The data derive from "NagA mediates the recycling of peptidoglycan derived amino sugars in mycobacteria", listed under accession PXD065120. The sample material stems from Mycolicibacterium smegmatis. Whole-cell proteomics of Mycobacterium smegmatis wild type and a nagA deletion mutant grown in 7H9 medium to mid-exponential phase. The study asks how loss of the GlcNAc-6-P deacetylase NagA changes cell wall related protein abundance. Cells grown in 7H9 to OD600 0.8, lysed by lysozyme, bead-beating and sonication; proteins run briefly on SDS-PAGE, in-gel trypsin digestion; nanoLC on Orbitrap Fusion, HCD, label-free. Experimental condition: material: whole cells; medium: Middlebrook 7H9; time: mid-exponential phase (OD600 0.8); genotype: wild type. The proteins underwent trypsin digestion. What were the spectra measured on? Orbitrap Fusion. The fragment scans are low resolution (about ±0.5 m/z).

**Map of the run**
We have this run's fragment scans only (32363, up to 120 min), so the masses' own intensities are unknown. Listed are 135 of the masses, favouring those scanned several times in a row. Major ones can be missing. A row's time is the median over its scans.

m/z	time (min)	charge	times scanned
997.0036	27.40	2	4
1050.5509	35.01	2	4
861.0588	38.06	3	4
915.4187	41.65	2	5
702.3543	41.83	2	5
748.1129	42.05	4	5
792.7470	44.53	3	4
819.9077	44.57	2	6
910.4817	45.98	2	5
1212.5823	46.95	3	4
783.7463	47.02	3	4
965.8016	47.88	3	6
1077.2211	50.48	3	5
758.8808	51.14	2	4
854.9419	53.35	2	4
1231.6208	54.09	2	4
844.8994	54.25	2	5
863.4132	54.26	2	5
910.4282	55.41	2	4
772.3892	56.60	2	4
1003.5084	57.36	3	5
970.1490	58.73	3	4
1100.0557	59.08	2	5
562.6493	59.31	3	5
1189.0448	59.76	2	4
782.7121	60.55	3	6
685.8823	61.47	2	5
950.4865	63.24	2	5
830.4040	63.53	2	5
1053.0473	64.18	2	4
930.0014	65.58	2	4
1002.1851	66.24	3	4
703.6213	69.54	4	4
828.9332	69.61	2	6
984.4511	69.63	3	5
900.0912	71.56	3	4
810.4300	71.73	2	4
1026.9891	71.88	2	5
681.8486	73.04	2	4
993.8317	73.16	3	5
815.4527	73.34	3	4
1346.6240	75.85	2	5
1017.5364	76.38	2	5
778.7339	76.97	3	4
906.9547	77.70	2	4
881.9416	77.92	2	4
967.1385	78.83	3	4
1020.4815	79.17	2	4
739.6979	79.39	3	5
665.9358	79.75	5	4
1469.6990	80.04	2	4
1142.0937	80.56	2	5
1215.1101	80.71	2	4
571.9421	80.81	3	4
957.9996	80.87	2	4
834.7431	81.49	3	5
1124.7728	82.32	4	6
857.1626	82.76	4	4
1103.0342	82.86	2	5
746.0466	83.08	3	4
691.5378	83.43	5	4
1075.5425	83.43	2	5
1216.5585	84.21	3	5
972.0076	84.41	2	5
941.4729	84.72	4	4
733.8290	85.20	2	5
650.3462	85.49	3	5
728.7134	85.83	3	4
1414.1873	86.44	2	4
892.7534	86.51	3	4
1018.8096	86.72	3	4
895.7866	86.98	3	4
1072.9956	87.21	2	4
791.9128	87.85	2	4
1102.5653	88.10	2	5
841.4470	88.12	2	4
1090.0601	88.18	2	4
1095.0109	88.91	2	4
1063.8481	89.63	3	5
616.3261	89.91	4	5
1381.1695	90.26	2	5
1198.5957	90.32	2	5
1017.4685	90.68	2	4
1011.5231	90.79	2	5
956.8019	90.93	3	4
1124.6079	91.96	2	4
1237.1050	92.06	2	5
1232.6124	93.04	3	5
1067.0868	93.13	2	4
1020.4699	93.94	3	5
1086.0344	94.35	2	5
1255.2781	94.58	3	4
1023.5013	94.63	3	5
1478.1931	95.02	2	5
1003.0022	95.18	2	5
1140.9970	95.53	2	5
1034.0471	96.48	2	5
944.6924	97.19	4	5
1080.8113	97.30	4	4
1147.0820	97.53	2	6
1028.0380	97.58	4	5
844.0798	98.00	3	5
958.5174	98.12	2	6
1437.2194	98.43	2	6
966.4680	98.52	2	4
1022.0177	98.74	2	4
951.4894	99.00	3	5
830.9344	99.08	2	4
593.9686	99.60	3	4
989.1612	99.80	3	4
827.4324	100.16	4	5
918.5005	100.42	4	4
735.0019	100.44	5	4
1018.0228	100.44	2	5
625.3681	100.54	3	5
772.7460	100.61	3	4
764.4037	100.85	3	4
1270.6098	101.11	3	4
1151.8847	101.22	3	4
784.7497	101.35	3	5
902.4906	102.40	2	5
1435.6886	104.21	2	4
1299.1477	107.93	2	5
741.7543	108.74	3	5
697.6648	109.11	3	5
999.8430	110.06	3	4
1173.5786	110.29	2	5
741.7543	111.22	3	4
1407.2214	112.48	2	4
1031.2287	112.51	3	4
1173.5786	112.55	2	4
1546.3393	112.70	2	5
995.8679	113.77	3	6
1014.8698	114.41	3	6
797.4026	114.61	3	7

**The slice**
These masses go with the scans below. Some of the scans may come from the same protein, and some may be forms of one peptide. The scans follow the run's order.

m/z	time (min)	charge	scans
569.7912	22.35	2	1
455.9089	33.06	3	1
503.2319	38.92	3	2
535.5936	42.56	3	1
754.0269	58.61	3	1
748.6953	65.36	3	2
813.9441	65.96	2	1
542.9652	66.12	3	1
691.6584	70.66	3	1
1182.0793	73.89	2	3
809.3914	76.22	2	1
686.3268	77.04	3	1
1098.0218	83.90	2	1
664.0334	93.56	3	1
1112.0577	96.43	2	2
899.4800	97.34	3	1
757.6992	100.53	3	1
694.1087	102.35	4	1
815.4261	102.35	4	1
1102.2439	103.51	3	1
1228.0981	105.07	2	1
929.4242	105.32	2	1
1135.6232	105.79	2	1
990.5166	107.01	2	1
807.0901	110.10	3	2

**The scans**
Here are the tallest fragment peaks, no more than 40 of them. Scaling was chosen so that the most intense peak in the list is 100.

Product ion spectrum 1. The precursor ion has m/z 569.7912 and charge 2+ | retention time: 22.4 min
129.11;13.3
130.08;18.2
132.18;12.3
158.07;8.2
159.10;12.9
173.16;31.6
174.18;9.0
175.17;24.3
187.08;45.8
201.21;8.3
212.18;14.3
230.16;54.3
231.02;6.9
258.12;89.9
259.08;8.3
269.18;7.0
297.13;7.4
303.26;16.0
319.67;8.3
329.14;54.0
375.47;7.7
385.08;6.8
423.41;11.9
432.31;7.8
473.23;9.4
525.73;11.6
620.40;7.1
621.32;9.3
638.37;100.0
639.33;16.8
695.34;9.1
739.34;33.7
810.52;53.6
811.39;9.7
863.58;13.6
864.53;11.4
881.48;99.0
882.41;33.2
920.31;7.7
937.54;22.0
Best match: AWAATPTHQR
Confidence: 99%
Fragment annotation: 158.07 y1-NH3, 159.10 imm. W, 175.17 y1, 230.16 a2, 258.12 b2, 303.26 y2, 319.67 y5 2+, 329.14 b3, 432.31 y8-H2O 2+, 473.23 a5, 620.40 y5-H2O, 621.32 y5-NH3, 638.37 y5, 639.33 y5 M+1, 739.34 y6, 810.52 y7, 811.39 y7 M+1, 881.48 y8, 882.41 y8 M+1

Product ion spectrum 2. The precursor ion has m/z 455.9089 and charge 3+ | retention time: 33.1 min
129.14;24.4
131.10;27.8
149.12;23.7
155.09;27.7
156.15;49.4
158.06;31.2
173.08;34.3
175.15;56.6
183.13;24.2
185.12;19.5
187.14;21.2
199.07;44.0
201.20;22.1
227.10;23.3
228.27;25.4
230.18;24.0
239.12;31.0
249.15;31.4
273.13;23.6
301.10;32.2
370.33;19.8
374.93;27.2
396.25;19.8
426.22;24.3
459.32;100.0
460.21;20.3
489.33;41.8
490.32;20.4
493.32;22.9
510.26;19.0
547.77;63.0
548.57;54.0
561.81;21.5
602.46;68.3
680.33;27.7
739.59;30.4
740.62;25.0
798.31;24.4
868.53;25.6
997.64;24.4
Best match: LSAPEEHLNSIR
Confidence: 99%
Fragment annotation: 173.08 a2, 175.15 y1, 183.13 b2-H2O, 185.12 b4 2+, 201.20 b2, 370.33 y6 2+, 489.33 y4, 547.77 y9 2+, 602.46 y5, 739.59 y6, 868.53 y7, 997.64 y8

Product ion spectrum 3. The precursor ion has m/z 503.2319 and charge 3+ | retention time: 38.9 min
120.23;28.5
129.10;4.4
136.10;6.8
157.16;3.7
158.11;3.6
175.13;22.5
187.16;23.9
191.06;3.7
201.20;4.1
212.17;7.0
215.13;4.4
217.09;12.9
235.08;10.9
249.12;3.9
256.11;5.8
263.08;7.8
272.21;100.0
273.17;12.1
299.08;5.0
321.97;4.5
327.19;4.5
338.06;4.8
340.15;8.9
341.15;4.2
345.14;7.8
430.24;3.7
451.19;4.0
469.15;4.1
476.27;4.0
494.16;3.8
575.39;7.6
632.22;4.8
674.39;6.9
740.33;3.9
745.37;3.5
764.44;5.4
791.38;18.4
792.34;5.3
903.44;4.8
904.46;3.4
Best match: FDGTALYEHSDPR
Confidence: 90%
Fragment annotation: 120.23 imm. F, 136.10 imm. Y, 157.16 y1-H2O, 175.13 y1, 235.08 a2, 263.08 b2, 272.21 y2, 740.33 y6, 903.44 y7, 904.46 y7 M+1

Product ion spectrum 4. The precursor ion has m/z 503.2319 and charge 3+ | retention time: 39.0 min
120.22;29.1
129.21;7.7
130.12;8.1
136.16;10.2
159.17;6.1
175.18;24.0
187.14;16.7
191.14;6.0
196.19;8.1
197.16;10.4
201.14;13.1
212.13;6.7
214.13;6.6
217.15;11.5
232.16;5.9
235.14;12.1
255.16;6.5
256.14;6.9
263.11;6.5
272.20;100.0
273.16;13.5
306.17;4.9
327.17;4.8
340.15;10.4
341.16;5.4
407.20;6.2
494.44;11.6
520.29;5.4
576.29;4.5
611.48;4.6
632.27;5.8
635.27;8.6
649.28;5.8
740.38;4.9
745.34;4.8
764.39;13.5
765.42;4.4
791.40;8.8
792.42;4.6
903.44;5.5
The same precursor as scan 3 and at about the same time. Shared peaks include that scan's b2, y1, y2, y6 and y7.
Best match: FDGTALYEHSDPR
Confidence: 99%
Fragment annotation: 120.22 imm. F, 136.16 imm. Y, 175.18 y1, 235.14 a2, 255.16 y2-NH3, 263.11 b2, 272.20 y2, 306.17 y5 2+, 611.48 y5, 740.38 y6, 903.44 y7

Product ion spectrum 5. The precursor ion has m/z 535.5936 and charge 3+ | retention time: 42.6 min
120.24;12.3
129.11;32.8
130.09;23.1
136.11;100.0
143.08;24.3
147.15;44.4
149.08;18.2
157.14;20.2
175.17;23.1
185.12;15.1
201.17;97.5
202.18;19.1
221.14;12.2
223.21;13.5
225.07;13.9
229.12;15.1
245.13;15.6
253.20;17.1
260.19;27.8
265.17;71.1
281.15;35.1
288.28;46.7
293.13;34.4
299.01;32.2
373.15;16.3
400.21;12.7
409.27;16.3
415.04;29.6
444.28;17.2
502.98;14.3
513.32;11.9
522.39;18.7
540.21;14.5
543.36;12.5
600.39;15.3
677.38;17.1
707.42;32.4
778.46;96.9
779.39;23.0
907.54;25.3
Best match: DLGADEVIDHHDLR
Confidence: 99%
Fragment annotation: 157.14 y1-H2O, 175.17 y1, 201.17 a2, 229.12 b2, 288.28 y2, 444.28 a5 or y7-H2O 2+, 502.98 y8 2+, 522.39 y4-H2O, 540.21 y4, 677.38 y5

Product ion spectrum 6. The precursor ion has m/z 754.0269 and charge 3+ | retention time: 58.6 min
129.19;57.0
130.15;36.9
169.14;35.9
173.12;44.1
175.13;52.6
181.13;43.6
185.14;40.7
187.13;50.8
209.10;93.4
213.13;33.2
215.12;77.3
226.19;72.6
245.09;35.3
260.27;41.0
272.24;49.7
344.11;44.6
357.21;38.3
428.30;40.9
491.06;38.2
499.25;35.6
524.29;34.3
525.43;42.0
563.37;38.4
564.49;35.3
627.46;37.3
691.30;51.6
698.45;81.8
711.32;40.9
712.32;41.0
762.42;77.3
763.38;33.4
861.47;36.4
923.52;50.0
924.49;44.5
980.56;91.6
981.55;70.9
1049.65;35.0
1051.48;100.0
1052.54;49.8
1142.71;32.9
Best match: VDEFEAQHVNETVAQLQM[Oxidation]R
Confidence: 90%
Fragment annotation: 175.13 y1, 187.13 a2, 215.12 b2, 344.11 b3, 563.37 y4, 691.30 b6 or y5, 762.42 y6, 763.38 y6 M+1, 861.47 y7

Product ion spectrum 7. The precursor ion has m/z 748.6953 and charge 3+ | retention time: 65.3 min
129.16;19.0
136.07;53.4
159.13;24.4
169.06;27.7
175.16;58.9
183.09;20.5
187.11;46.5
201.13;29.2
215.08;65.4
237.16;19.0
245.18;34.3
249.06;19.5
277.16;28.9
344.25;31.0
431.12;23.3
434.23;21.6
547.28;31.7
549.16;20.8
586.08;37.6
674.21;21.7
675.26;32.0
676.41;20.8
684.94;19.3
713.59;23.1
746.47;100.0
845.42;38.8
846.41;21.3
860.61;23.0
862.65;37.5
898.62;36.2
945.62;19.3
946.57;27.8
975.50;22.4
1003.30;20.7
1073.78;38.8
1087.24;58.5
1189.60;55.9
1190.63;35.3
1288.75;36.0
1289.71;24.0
Against scan 6, the neutral mass is about 15.99 Da lighter. Shared peaks include that scan's b2, b3 and y1. Moved by the same mass: that scan's y4 to 547.28, y6 to 746.47, y7 to 845.42.
Best match: VDEFEAQHVNETVAQLQMR
Confidence: 99%
Fragment annotation: 175.16 y1, 187.11 a2, 215.08 b2, 344.25 b3, 434.23 y3, 547.28 y4, 675.26 y5, 713.59 y12 2+, 746.47 y6, 845.42 y7, 846.41 y7 M+1, 946.57 y8, 1189.60 y10, 1190.63 y10 M+1, 1288.75 y11, 1289.71 y11 M+1

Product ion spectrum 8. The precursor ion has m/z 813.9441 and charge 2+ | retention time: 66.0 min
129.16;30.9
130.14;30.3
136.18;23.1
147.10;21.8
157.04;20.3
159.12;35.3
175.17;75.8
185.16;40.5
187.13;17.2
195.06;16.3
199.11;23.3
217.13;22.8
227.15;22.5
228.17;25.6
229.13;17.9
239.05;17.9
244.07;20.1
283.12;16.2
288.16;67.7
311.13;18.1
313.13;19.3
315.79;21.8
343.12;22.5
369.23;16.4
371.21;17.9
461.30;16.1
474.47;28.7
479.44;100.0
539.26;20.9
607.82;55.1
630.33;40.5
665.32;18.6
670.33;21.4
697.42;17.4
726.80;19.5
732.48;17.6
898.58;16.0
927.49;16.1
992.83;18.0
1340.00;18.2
Best match: LLADAADLVDRGELR
Confidence: 99%
Fragment annotation: 157.04 y1-H2O, 175.17 y1, 199.11 a2, 227.15 b2, 288.16 y2, 479.44 y8 2+, 607.82 y11 2+, 630.33 y5, 665.32 y12 2+, 670.33 b7

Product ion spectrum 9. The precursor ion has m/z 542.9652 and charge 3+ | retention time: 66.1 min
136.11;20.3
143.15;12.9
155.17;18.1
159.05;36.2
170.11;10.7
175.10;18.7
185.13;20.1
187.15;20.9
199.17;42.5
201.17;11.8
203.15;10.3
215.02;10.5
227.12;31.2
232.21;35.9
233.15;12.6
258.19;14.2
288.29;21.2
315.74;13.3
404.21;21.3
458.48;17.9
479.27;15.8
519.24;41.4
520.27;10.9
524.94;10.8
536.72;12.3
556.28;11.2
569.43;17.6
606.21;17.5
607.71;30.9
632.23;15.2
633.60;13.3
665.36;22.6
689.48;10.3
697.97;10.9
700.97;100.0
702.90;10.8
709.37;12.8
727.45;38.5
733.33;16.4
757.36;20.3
The same neutral mass as scan 8, at another charge and at about the same time. The peaks in common include scan 8's b2, y1, y2, y8 2+, y11 2+ and y12 2+.
Best match: LLADAADLVDRGELR
Confidence: 99%
Fragment annotation: 175.10 y1, 199.17 a2, 227.12 b2, 288.29 y2, 315.74 y5 2+, 479.27 y8 2+, 536.72 y9 2+, 606.21 b12 2+, 607.71 y11 2+, 665.36 y12 2+, 700.97 y13 2+, 757.36 y14 2+

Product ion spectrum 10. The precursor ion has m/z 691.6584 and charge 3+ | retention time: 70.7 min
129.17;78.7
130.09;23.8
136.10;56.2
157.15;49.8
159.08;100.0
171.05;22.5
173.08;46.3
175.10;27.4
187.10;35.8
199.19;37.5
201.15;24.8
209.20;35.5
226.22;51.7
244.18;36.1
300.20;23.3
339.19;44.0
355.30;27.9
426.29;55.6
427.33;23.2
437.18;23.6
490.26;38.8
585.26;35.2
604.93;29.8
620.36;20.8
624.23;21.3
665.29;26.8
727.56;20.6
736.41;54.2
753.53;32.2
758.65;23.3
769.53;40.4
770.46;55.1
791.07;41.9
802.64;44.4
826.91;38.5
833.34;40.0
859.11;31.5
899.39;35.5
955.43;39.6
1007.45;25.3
Best match: GVSLIGEFNHWGGNDAPM[Oxidation]R
Confidence: 90%
Fragment annotation: 129.17 a2, 157.15 b2, 159.08 imm. W, 175.10 y1, 244.18 b3, 339.19 b4-H2O, 490.26 y4, 802.64 y14 2+, 833.34 y8, 859.11 y15 2+

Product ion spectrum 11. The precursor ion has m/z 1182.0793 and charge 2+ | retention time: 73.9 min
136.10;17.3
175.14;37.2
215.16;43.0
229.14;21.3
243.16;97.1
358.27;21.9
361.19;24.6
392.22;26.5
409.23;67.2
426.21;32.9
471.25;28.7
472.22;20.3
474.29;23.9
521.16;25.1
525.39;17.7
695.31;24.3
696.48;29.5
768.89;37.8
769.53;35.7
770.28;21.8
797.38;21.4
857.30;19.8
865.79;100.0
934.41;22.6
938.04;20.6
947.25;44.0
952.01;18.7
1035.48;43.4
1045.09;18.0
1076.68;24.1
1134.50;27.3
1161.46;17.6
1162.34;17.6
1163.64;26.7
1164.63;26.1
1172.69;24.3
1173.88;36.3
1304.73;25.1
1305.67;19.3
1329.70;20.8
Best match: LEIDYPGVGDAVVTHTTADAYR
Confidence: 99%
Fragment annotation: 136.10 imm. Y, 175.14 y1, 215.16 a2, 243.16 b2, 392.22 y3-NH3, 409.23 y3, 471.25 b4, 696.48 y6, 797.38 y7, 865.79 y17 2+, 934.41 y8, 938.04 y18-H2O 2+, 947.25 y18 2+, 1035.48 y9, 1134.50 y10, 1173.88 precursor-NH3 2+, 1304.73 y12, 1305.67 y12 M+1

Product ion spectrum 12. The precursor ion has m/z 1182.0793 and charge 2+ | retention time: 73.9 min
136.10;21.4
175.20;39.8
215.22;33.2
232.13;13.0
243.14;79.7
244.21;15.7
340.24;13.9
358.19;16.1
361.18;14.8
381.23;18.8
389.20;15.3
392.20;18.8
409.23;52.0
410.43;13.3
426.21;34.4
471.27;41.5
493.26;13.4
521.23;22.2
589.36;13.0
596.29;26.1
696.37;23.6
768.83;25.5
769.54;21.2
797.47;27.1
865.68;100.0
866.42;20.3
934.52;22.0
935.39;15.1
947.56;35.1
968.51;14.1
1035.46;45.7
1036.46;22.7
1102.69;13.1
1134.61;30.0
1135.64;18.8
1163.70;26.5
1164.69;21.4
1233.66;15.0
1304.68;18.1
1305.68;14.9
Same precursor as scan 11 and at about the same time. Recurring here: scan 11's y3, y6, y7, y8, y9, y10, y12 and y17 2+.
Best match: LEIDYPGVGDAVVTHTTADAYR
Confidence: 99%
Fragment annotation: 136.10 imm. Y, 175.20 y1, 215.22 a2, 243.14 b2, 392.20 y3-NH3, 409.23 y3, 471.27 b4, 696.37 y6, 797.47 y7, 865.68 y17 2+, 934.52 y8, 935.39 y8 M+1, 1035.46 y9, 1036.46 y9 M+1, 1134.61 y10, 1135.64 y10 M+1, 1233.66 y11, 1304.68 y12, 1305.68 y12 M+1

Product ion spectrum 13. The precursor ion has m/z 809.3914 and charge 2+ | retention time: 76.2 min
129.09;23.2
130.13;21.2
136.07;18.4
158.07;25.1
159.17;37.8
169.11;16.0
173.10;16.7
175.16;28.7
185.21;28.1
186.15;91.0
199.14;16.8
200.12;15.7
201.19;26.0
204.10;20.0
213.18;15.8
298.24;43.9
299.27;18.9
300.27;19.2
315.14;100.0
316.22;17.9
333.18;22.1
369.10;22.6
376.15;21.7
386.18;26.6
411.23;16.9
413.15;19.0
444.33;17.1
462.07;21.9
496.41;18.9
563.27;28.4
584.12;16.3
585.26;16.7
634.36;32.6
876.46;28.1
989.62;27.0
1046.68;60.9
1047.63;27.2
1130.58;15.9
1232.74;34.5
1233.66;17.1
Best match: NAEAWGLELATEEGK
Confidence: 99%
Fragment annotation: 129.09 y1-H2O, 158.07 a2, 159.17 imm. W, 169.11 b2-NH3, 186.15 b2, 204.10 y2, 298.24 b3-NH3, 315.14 b3, 333.18 y3, 369.10 b4-NH3, 386.18 b4, 444.33 y4-H2O, 563.27 y5, 634.36 y6, 876.46 y8, 989.62 y9, 1046.68 y10, 1047.63 y10 M+1, 1232.74 y11, 1233.66 y11 M+1

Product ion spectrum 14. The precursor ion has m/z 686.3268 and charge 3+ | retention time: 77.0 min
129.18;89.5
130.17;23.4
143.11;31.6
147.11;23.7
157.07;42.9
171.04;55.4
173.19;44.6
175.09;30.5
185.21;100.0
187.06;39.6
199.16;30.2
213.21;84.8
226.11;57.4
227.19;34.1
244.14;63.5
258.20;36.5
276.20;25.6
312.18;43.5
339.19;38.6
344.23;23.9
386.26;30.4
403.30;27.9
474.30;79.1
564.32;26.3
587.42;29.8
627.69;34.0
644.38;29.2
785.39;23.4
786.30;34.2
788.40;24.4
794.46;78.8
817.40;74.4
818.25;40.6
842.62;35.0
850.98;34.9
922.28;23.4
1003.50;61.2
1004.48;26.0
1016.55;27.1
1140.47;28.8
Against scan 10, this peptide measures about 15.99 Da lighter. Recurring here: that scan's b2, b3 and y1. Moved by the same mass, divided by the ion's charge: that scan's y4 to 474.30, y8 to 817.40, y14 2+ to 794.46, y15 2+ to 850.98.
Best match: GVSLIGEFNHWGGNDAPMR
Confidence: 99%
Fragment annotation: 129.18 a2, 157.07 b2, 175.09 y1, 226.11 b3-H2O, 244.14 b3, 339.19 b4-H2O, 403.30 y3, 474.30 y4, 627.69 y11 2+, 785.39 b8-H2O or y14-H2O 2+, 794.46 y14 2+, 817.40 y8, 818.25 y8 M+1, 850.98 y15 2+, 1003.50 y9, 1004.48 y9 M+1, 1140.47 y10

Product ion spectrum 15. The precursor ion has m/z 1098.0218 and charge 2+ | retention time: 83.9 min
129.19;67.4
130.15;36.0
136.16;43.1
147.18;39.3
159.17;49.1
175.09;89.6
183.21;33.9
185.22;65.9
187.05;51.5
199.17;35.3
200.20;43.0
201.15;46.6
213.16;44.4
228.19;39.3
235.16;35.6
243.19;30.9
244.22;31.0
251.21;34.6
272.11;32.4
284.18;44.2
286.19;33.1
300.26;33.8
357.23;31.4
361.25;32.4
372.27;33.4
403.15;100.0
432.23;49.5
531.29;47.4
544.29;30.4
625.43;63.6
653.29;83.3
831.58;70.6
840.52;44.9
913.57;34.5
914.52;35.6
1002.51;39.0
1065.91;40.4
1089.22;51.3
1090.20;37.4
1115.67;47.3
Best match: DTGEIHPNTDIAEAAEWVAR
Confidence: 90%
Fragment annotation: 159.17 imm. W, 175.09 y1, 228.19 y2-H2O, 403.15 b4, 531.29 y4, 653.29 b6, 840.52 y15 2+, 1002.51 y9, 1089.22 precursor-H2O 2+, 1115.67 y10

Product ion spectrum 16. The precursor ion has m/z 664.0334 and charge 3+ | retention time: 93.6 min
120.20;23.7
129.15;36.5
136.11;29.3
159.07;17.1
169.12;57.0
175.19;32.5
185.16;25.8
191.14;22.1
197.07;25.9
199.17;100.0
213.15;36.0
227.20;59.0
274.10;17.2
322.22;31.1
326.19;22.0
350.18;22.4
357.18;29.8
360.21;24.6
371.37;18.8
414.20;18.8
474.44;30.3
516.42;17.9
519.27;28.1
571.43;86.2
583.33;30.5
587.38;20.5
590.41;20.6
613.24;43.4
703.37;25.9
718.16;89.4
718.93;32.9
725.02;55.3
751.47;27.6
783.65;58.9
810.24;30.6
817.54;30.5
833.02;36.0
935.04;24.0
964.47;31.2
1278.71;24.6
Best match: LIVTDGIADKFTEALVER
Confidence: 99%
Fragment annotation: 120.20 imm. F, 175.19 y1, 199.17 a2, 227.20 b2, 326.19 b3, 516.42 y4, 571.43 a6, 587.38 y5, 725.02 y13 2+, 783.65 b8, 817.54 y7, 833.02 y15 2+, 964.47 y8, 1278.71 y11

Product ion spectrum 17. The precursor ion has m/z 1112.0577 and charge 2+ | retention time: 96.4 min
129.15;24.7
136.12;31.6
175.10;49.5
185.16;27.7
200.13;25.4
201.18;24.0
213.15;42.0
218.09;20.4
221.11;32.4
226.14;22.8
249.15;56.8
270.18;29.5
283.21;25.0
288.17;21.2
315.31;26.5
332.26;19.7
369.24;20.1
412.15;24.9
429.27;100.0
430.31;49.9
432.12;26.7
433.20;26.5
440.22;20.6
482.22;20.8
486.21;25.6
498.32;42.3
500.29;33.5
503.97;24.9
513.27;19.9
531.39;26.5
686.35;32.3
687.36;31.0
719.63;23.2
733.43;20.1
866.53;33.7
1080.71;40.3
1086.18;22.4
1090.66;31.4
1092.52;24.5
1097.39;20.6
Best match: TFTTADGPVSGVSFAVWAPNAK
Confidence: 90%
Fragment annotation: 129.15 y1-H2O, 200.13 y2-H2O, 218.09 y2, 221.11 a2, 249.15 b2, 332.26 y3, 412.15 y4-NH3, 429.27 y4, 482.22 y5-H2O, 500.29 y5, 686.35 y6, 1090.66 y10

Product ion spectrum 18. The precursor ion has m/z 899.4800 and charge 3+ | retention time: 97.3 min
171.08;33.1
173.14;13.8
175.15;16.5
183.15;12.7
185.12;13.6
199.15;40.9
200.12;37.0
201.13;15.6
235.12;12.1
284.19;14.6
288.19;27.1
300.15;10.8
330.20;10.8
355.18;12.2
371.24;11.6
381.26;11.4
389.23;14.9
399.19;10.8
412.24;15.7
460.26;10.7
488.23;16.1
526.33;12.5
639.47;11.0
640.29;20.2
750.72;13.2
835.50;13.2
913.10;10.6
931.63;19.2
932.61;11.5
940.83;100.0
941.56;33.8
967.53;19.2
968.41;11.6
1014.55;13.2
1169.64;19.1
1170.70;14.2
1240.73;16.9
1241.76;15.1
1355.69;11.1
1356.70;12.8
Best match: VVISFATVPGEQLDASDTGAVLTHLR
Confidence: 90%
Fragment annotation: 171.08 a2, 175.15 y1, 199.15 b2, 284.19 a3, 288.19 y2, 371.24 a4, 381.26 b4-H2O, 399.19 b4, 526.33 y4, 639.47 y5, 931.63 y18-H2O 2+, 940.83 y18 2+, 967.53 y9, 968.41 y9 M+1, 1169.64 y11, 1170.70 y11 M+1, 1240.73 y12, 1241.76 y12 M+1, 1355.69 y13

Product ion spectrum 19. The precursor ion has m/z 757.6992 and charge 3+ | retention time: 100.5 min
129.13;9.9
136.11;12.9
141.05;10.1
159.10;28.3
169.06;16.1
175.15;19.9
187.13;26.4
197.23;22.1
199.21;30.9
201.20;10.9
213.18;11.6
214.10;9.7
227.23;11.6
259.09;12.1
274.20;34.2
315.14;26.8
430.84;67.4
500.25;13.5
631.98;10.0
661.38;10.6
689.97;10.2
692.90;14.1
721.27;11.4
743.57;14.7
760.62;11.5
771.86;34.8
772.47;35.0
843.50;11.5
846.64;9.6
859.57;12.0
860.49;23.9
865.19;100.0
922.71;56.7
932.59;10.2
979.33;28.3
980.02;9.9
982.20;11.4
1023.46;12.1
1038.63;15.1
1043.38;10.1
Best match: GEQLDWGTYVFDFGRPEVR
Confidence: 99%
Fragment annotation: 136.11 imm. Y, 159.10 imm. W, 169.06 b2-H2O, 175.15 y1, 187.13 b2, 274.20 y2, 315.14 b3, 430.84 y7 2+, 500.25 y4, 692.90 y11 2+, 743.57 y12 2+, 771.86 y13 2+, 843.50 y7-NH3, 860.49 y7, 865.19 y14 2+, 922.71 y15 2+, 979.33 y16 2+, 1043.38 y17 2+

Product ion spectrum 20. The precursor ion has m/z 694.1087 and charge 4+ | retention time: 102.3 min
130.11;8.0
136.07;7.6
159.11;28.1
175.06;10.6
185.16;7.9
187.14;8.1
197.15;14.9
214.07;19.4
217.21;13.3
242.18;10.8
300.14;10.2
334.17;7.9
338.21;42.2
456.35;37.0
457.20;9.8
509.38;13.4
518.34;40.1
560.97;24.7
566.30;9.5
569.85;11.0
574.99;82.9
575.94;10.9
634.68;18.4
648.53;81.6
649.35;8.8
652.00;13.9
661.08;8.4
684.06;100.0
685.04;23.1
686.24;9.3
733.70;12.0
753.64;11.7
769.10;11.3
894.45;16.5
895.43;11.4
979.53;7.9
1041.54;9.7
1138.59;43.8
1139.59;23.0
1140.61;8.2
Best match: HVM[Oxidation]QHLESGLFAVAVPFTNLIDYR
Confidence: 99%
Fragment annotation: 136.07 imm. Y, 175.06 y1, 338.21 y2, 456.35 b12 3+, 518.34 b9 2+, 566.30 y4, 569.85 y9 2+, 574.99 b10 2+, 648.53 b11 2+, 684.06 b12 2+, 733.70 b13 2+, 769.10 b14 2+, 894.45 y7, 895.43 y7 M+1, 1041.54 y8, 1138.59 y9, 1139.59 y9 M+1

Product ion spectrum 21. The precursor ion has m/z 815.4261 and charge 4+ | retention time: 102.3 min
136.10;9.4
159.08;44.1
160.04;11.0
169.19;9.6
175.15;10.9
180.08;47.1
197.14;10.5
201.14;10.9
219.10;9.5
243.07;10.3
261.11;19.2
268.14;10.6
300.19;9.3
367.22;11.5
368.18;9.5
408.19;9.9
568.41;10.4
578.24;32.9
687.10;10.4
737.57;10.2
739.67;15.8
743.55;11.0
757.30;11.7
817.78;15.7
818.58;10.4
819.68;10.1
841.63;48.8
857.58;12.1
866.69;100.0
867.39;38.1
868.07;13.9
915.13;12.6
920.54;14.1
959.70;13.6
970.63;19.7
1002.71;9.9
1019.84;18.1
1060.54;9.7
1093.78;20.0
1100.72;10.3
Best match: VAPGIVTVAEESTSWPGVTRPTNLGGLGFSMK
Confidence: 90%
Fragment annotation: 159.08 imm. W, 261.11 y2-NH3, 268.14 b3, 578.24 y17 3+, 737.57 b8, 817.78 y16 2+ or y23 3+, 841.63 b17 2+ or y24 3+, 857.58 y17-H2O 2+, 866.69 y17 2+, 959.70 y18 2+, 1019.84 b20 2+

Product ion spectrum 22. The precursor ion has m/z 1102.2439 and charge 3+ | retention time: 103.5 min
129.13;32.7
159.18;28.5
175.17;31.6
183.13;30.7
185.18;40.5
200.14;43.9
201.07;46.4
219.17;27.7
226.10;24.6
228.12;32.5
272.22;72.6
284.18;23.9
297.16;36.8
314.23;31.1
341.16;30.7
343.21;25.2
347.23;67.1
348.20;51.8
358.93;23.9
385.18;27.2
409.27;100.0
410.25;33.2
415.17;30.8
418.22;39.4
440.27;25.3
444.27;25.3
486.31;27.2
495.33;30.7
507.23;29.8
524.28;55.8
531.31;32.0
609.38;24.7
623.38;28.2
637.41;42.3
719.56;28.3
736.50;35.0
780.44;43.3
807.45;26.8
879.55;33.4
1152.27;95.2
Best match: FAQALTEAGLPAGALNLVIGDSETGTAIVDHPR
Confidence: 90%
Fragment annotation: 175.17 y1, 219.17 b2, 272.22 y2, 347.23 b3, 409.27 y3, 410.25 y3 M+1, 418.22 b4, 507.23 y4-NH3, 524.28 y4, 531.31 b5, 623.38 y5, 736.50 y6, 807.45 y7, 1152.27 y23 2+

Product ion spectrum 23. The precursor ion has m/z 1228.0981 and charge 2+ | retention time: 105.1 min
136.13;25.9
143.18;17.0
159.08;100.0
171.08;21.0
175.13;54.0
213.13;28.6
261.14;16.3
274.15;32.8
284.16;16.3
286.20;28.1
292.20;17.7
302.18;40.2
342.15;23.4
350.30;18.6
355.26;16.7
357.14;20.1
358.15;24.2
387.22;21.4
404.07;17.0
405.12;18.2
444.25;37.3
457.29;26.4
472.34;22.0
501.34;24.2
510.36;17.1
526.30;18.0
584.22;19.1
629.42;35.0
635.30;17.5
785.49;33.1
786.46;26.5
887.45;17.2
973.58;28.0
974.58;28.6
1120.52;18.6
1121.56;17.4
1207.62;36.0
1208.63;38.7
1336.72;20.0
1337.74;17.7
Best match: GLDWYQLDEQSFSTGVQNLVR
Confidence: 99%
Fragment annotation: 136.13 imm. Y, 143.18 a2, 159.08 imm. W, 171.08 b2, 175.13 y1, 274.15 y2, 286.20 b3, 387.22 y3, 444.25 a4, 472.34 b4, 501.34 y4, 629.42 y5, 635.30 b5, 785.49 y7, 973.58 y9, 974.58 b8-NH3, 1120.52 b9, 1207.62 y11

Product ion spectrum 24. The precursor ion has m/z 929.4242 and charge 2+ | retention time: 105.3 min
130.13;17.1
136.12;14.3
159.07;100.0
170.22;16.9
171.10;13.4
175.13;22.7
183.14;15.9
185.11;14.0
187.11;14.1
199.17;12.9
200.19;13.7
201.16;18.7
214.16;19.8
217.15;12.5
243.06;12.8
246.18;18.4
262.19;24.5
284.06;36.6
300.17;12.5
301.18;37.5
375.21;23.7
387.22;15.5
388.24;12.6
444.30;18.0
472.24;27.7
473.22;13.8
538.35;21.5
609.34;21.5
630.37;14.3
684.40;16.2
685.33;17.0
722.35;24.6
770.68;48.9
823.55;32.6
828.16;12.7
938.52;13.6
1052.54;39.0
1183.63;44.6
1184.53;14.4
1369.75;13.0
Best match: WNMGWMNDTLAYISR
Confidence: 99%
Fragment annotation: 136.12 imm. Y, 175.13 y1, 262.19 y2, 284.06 b2-NH3, 301.18 b2, 375.21 y3, 472.24 b4-NH3, 538.35 y4, 609.34 y5, 685.33 y11 2+, 722.35 y6, 770.68 y13-H2O 2+, 823.55 y7, 938.52 y8, 1052.54 y9, 1183.63 y10, 1184.53 y10 M+1, 1369.75 y11

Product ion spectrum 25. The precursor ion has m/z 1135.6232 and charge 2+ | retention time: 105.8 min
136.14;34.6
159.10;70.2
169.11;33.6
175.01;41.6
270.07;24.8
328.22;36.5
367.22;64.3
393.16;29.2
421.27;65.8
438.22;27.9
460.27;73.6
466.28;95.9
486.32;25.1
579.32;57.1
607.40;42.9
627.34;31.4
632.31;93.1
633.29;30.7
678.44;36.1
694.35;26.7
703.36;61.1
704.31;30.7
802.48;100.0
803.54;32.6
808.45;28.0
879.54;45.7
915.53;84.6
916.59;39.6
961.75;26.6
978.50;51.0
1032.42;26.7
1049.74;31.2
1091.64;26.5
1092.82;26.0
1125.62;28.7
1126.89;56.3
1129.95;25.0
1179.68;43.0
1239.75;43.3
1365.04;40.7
Best match: TAGHVIDNAVLGSIEYAVTVLK
Confidence: 90%
Fragment annotation: 136.14 imm. Y, 367.22 b4, 438.22 a5, 460.27 y4, 466.28 b5, 579.32 b6, 694.35 b7, 808.45 b8, 879.54 b9, 978.50 b10, 1049.74 y20 2+, 1091.64 b11, 1126.89 precursor-H2O 2+, 1179.68 y11

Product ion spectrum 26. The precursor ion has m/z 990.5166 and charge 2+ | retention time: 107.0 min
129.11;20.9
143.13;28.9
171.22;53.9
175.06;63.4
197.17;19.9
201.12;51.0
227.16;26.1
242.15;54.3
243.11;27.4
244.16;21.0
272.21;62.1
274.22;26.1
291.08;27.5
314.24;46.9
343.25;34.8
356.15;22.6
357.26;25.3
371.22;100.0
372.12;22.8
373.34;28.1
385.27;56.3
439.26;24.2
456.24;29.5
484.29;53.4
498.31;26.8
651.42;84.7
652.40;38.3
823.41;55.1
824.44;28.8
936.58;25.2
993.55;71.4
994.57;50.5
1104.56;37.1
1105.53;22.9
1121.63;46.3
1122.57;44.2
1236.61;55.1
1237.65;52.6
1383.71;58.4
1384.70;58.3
Best match: VAAEILFDQGLGDMFVVR
Confidence: 99%
Fragment annotation: 143.13 a2, 171.22 b2, 175.06 y1, 242.15 b3, 274.22 y2, 343.25 a4, 371.22 b4, 372.12 b4 M+1, 373.34 y3, 456.24 a5, 484.29 b5, 651.42 y5, 652.40 y5 M+1, 823.41 y7, 824.44 y7 M+1, 936.58 y8, 993.55 y9, 994.57 y9 M+1, 1121.63 y10, 1236.61 y11, 1237.65 y11 M+1, 1383.71 y12, 1384.70 y12 M+1

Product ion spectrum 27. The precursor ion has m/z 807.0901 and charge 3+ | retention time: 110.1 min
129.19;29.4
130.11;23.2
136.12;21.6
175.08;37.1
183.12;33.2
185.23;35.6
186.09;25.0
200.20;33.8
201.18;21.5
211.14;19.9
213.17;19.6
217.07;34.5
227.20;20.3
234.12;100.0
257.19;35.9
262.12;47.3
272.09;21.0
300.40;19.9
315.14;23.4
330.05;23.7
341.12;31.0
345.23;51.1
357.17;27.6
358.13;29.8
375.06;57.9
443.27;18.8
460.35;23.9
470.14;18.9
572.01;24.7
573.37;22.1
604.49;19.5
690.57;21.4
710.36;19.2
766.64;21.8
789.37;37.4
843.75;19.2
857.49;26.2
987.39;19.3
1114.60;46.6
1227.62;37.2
Best match: NFLVANALYWLQEFHIDGLR
Confidence: 99%
Fragment annotation: 136.12 imm. Y, 175.08 y1, 234.12 a2, 262.12 b2, 345.23 y3, 357.17 b3-H2O, 358.13 b3-NH3, 375.06 b3, 443.27 y4-NH3, 460.35 y4, 573.37 y5, 710.36 y6, 789.37 y12 2+, 857.49 y7, 1114.60 y9, 1227.62 y10

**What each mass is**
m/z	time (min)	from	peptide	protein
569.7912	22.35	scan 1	AWAATPTHQR	Aldehyde dehydrogenase, thermostable (A0R6V7)
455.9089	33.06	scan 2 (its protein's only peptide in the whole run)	LSAPEEHLNSIR	PIN like domain-containing protein (A0QW62) (rests on one peptide)
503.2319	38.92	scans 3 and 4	FDGTALYEHSDPR	glgB
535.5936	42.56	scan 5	DLGADEVIDHHDLR	Zinc-type alcohol dehydrogenase-like protein (A0R2M2)
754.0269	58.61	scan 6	VDEFEAQHVNETVAQLQM[Oxidation]R	cynT
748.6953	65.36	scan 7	VDEFEAQHVNETVAQLQMR	cynT
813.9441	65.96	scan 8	LLADAADLVDRGELR	Zinc-type alcohol dehydrogenase-like protein (A0R2M2)
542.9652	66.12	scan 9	LLADAADLVDRGELR	Zinc-type alcohol dehydrogenase-like protein (A0R2M2)
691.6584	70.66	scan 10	GVSLIGEFNHWGGNDAPM[Oxidation]R	glgB
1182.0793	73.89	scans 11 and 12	LEIDYPGVGDAVVTHTTADAYR	glgB
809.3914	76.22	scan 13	NAEAWGLELATEEGK	Aldehyde dehydrogenase, thermostable (A0R6V7)
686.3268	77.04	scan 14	GVSLIGEFNHWGGNDAPMR	glgB
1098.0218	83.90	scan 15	DTGEIHPNTDIAEAAEWVAR	Transcriptional regulator (A0R217)
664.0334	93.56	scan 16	LIVTDGIADKFTEALVER	Aldehyde dehydrogenase, thermostable (A0R6V7)
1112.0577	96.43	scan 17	TFTTADGPVSGVSFAVWAPNAK	glgB
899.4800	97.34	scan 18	VVISFATVPGEQLDASDTGAVLTHLR	Transcriptional regulator (A0R217)
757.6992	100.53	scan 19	GEQLDWGTYVFDFGRPEVR	glgB
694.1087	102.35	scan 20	HVM[Oxidation]QHLESGLFAVAVPFTNLIDYR	glgB
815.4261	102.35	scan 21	VAPGIVTVAEESTSWPGVTRPTNLGGLGFSMK	glgB
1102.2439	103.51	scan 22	FAQALTEAGLPAGALNLVIGDSETGTAIVDHPR	Aldehyde dehydrogenase, thermostable (A0R6V7)
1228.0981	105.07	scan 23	GLDWYQLDEQSFSTGVQNLVR	glgB
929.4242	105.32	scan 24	WNMGWMNDTLAYISR	glgB
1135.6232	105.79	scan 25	TAGHVIDNAVLGSIEYAVTVLK	cynT
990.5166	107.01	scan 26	VAAEILFDQGLGDMFVVR	cynT
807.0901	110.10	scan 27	NFLVANALYWLQEFHIDGLR	glgB

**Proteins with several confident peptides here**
- Scans 1, 13, 16 and 22: 4 peptides of Aldehyde dehydrogenase, thermostable (MSMEG_6687, A0R6V7). These scans cover residues 58-67, 81-95, 187-219 and 289-306 of its 487 residues.
- Scans 3, 4, 10, 11, 12, 14, 17, 19, 20, 21, 23, 24 and 27: 10 peptides of 1,4-alpha-glucan branching enzyme GlgB (glgB, A0R1Y4). These scans cover residues 65-110, 141-181, 362-374, 376-414, 460-506 and 594-614 of its 736 residues.
- Scans 5, 8 and 9: 2 peptides of Zinc-type alcohol dehydrogenase-like protein (MSMEG_5164, A0R2M2). These scans cover residues 192-205 and 283-297 of its 332 residues.
- Scans 6, 7, 25 and 26: 3 peptides of Carbonic anhydrase (cynT, A0R566). These scans cover residues 56-95 and 149-167 of its 206 residues.
- Scans 15 and 18: 2 peptides of Transcriptional regulator (MSMEG_4953, A0R217). These scans cover residues 143-188 of its 201 residues.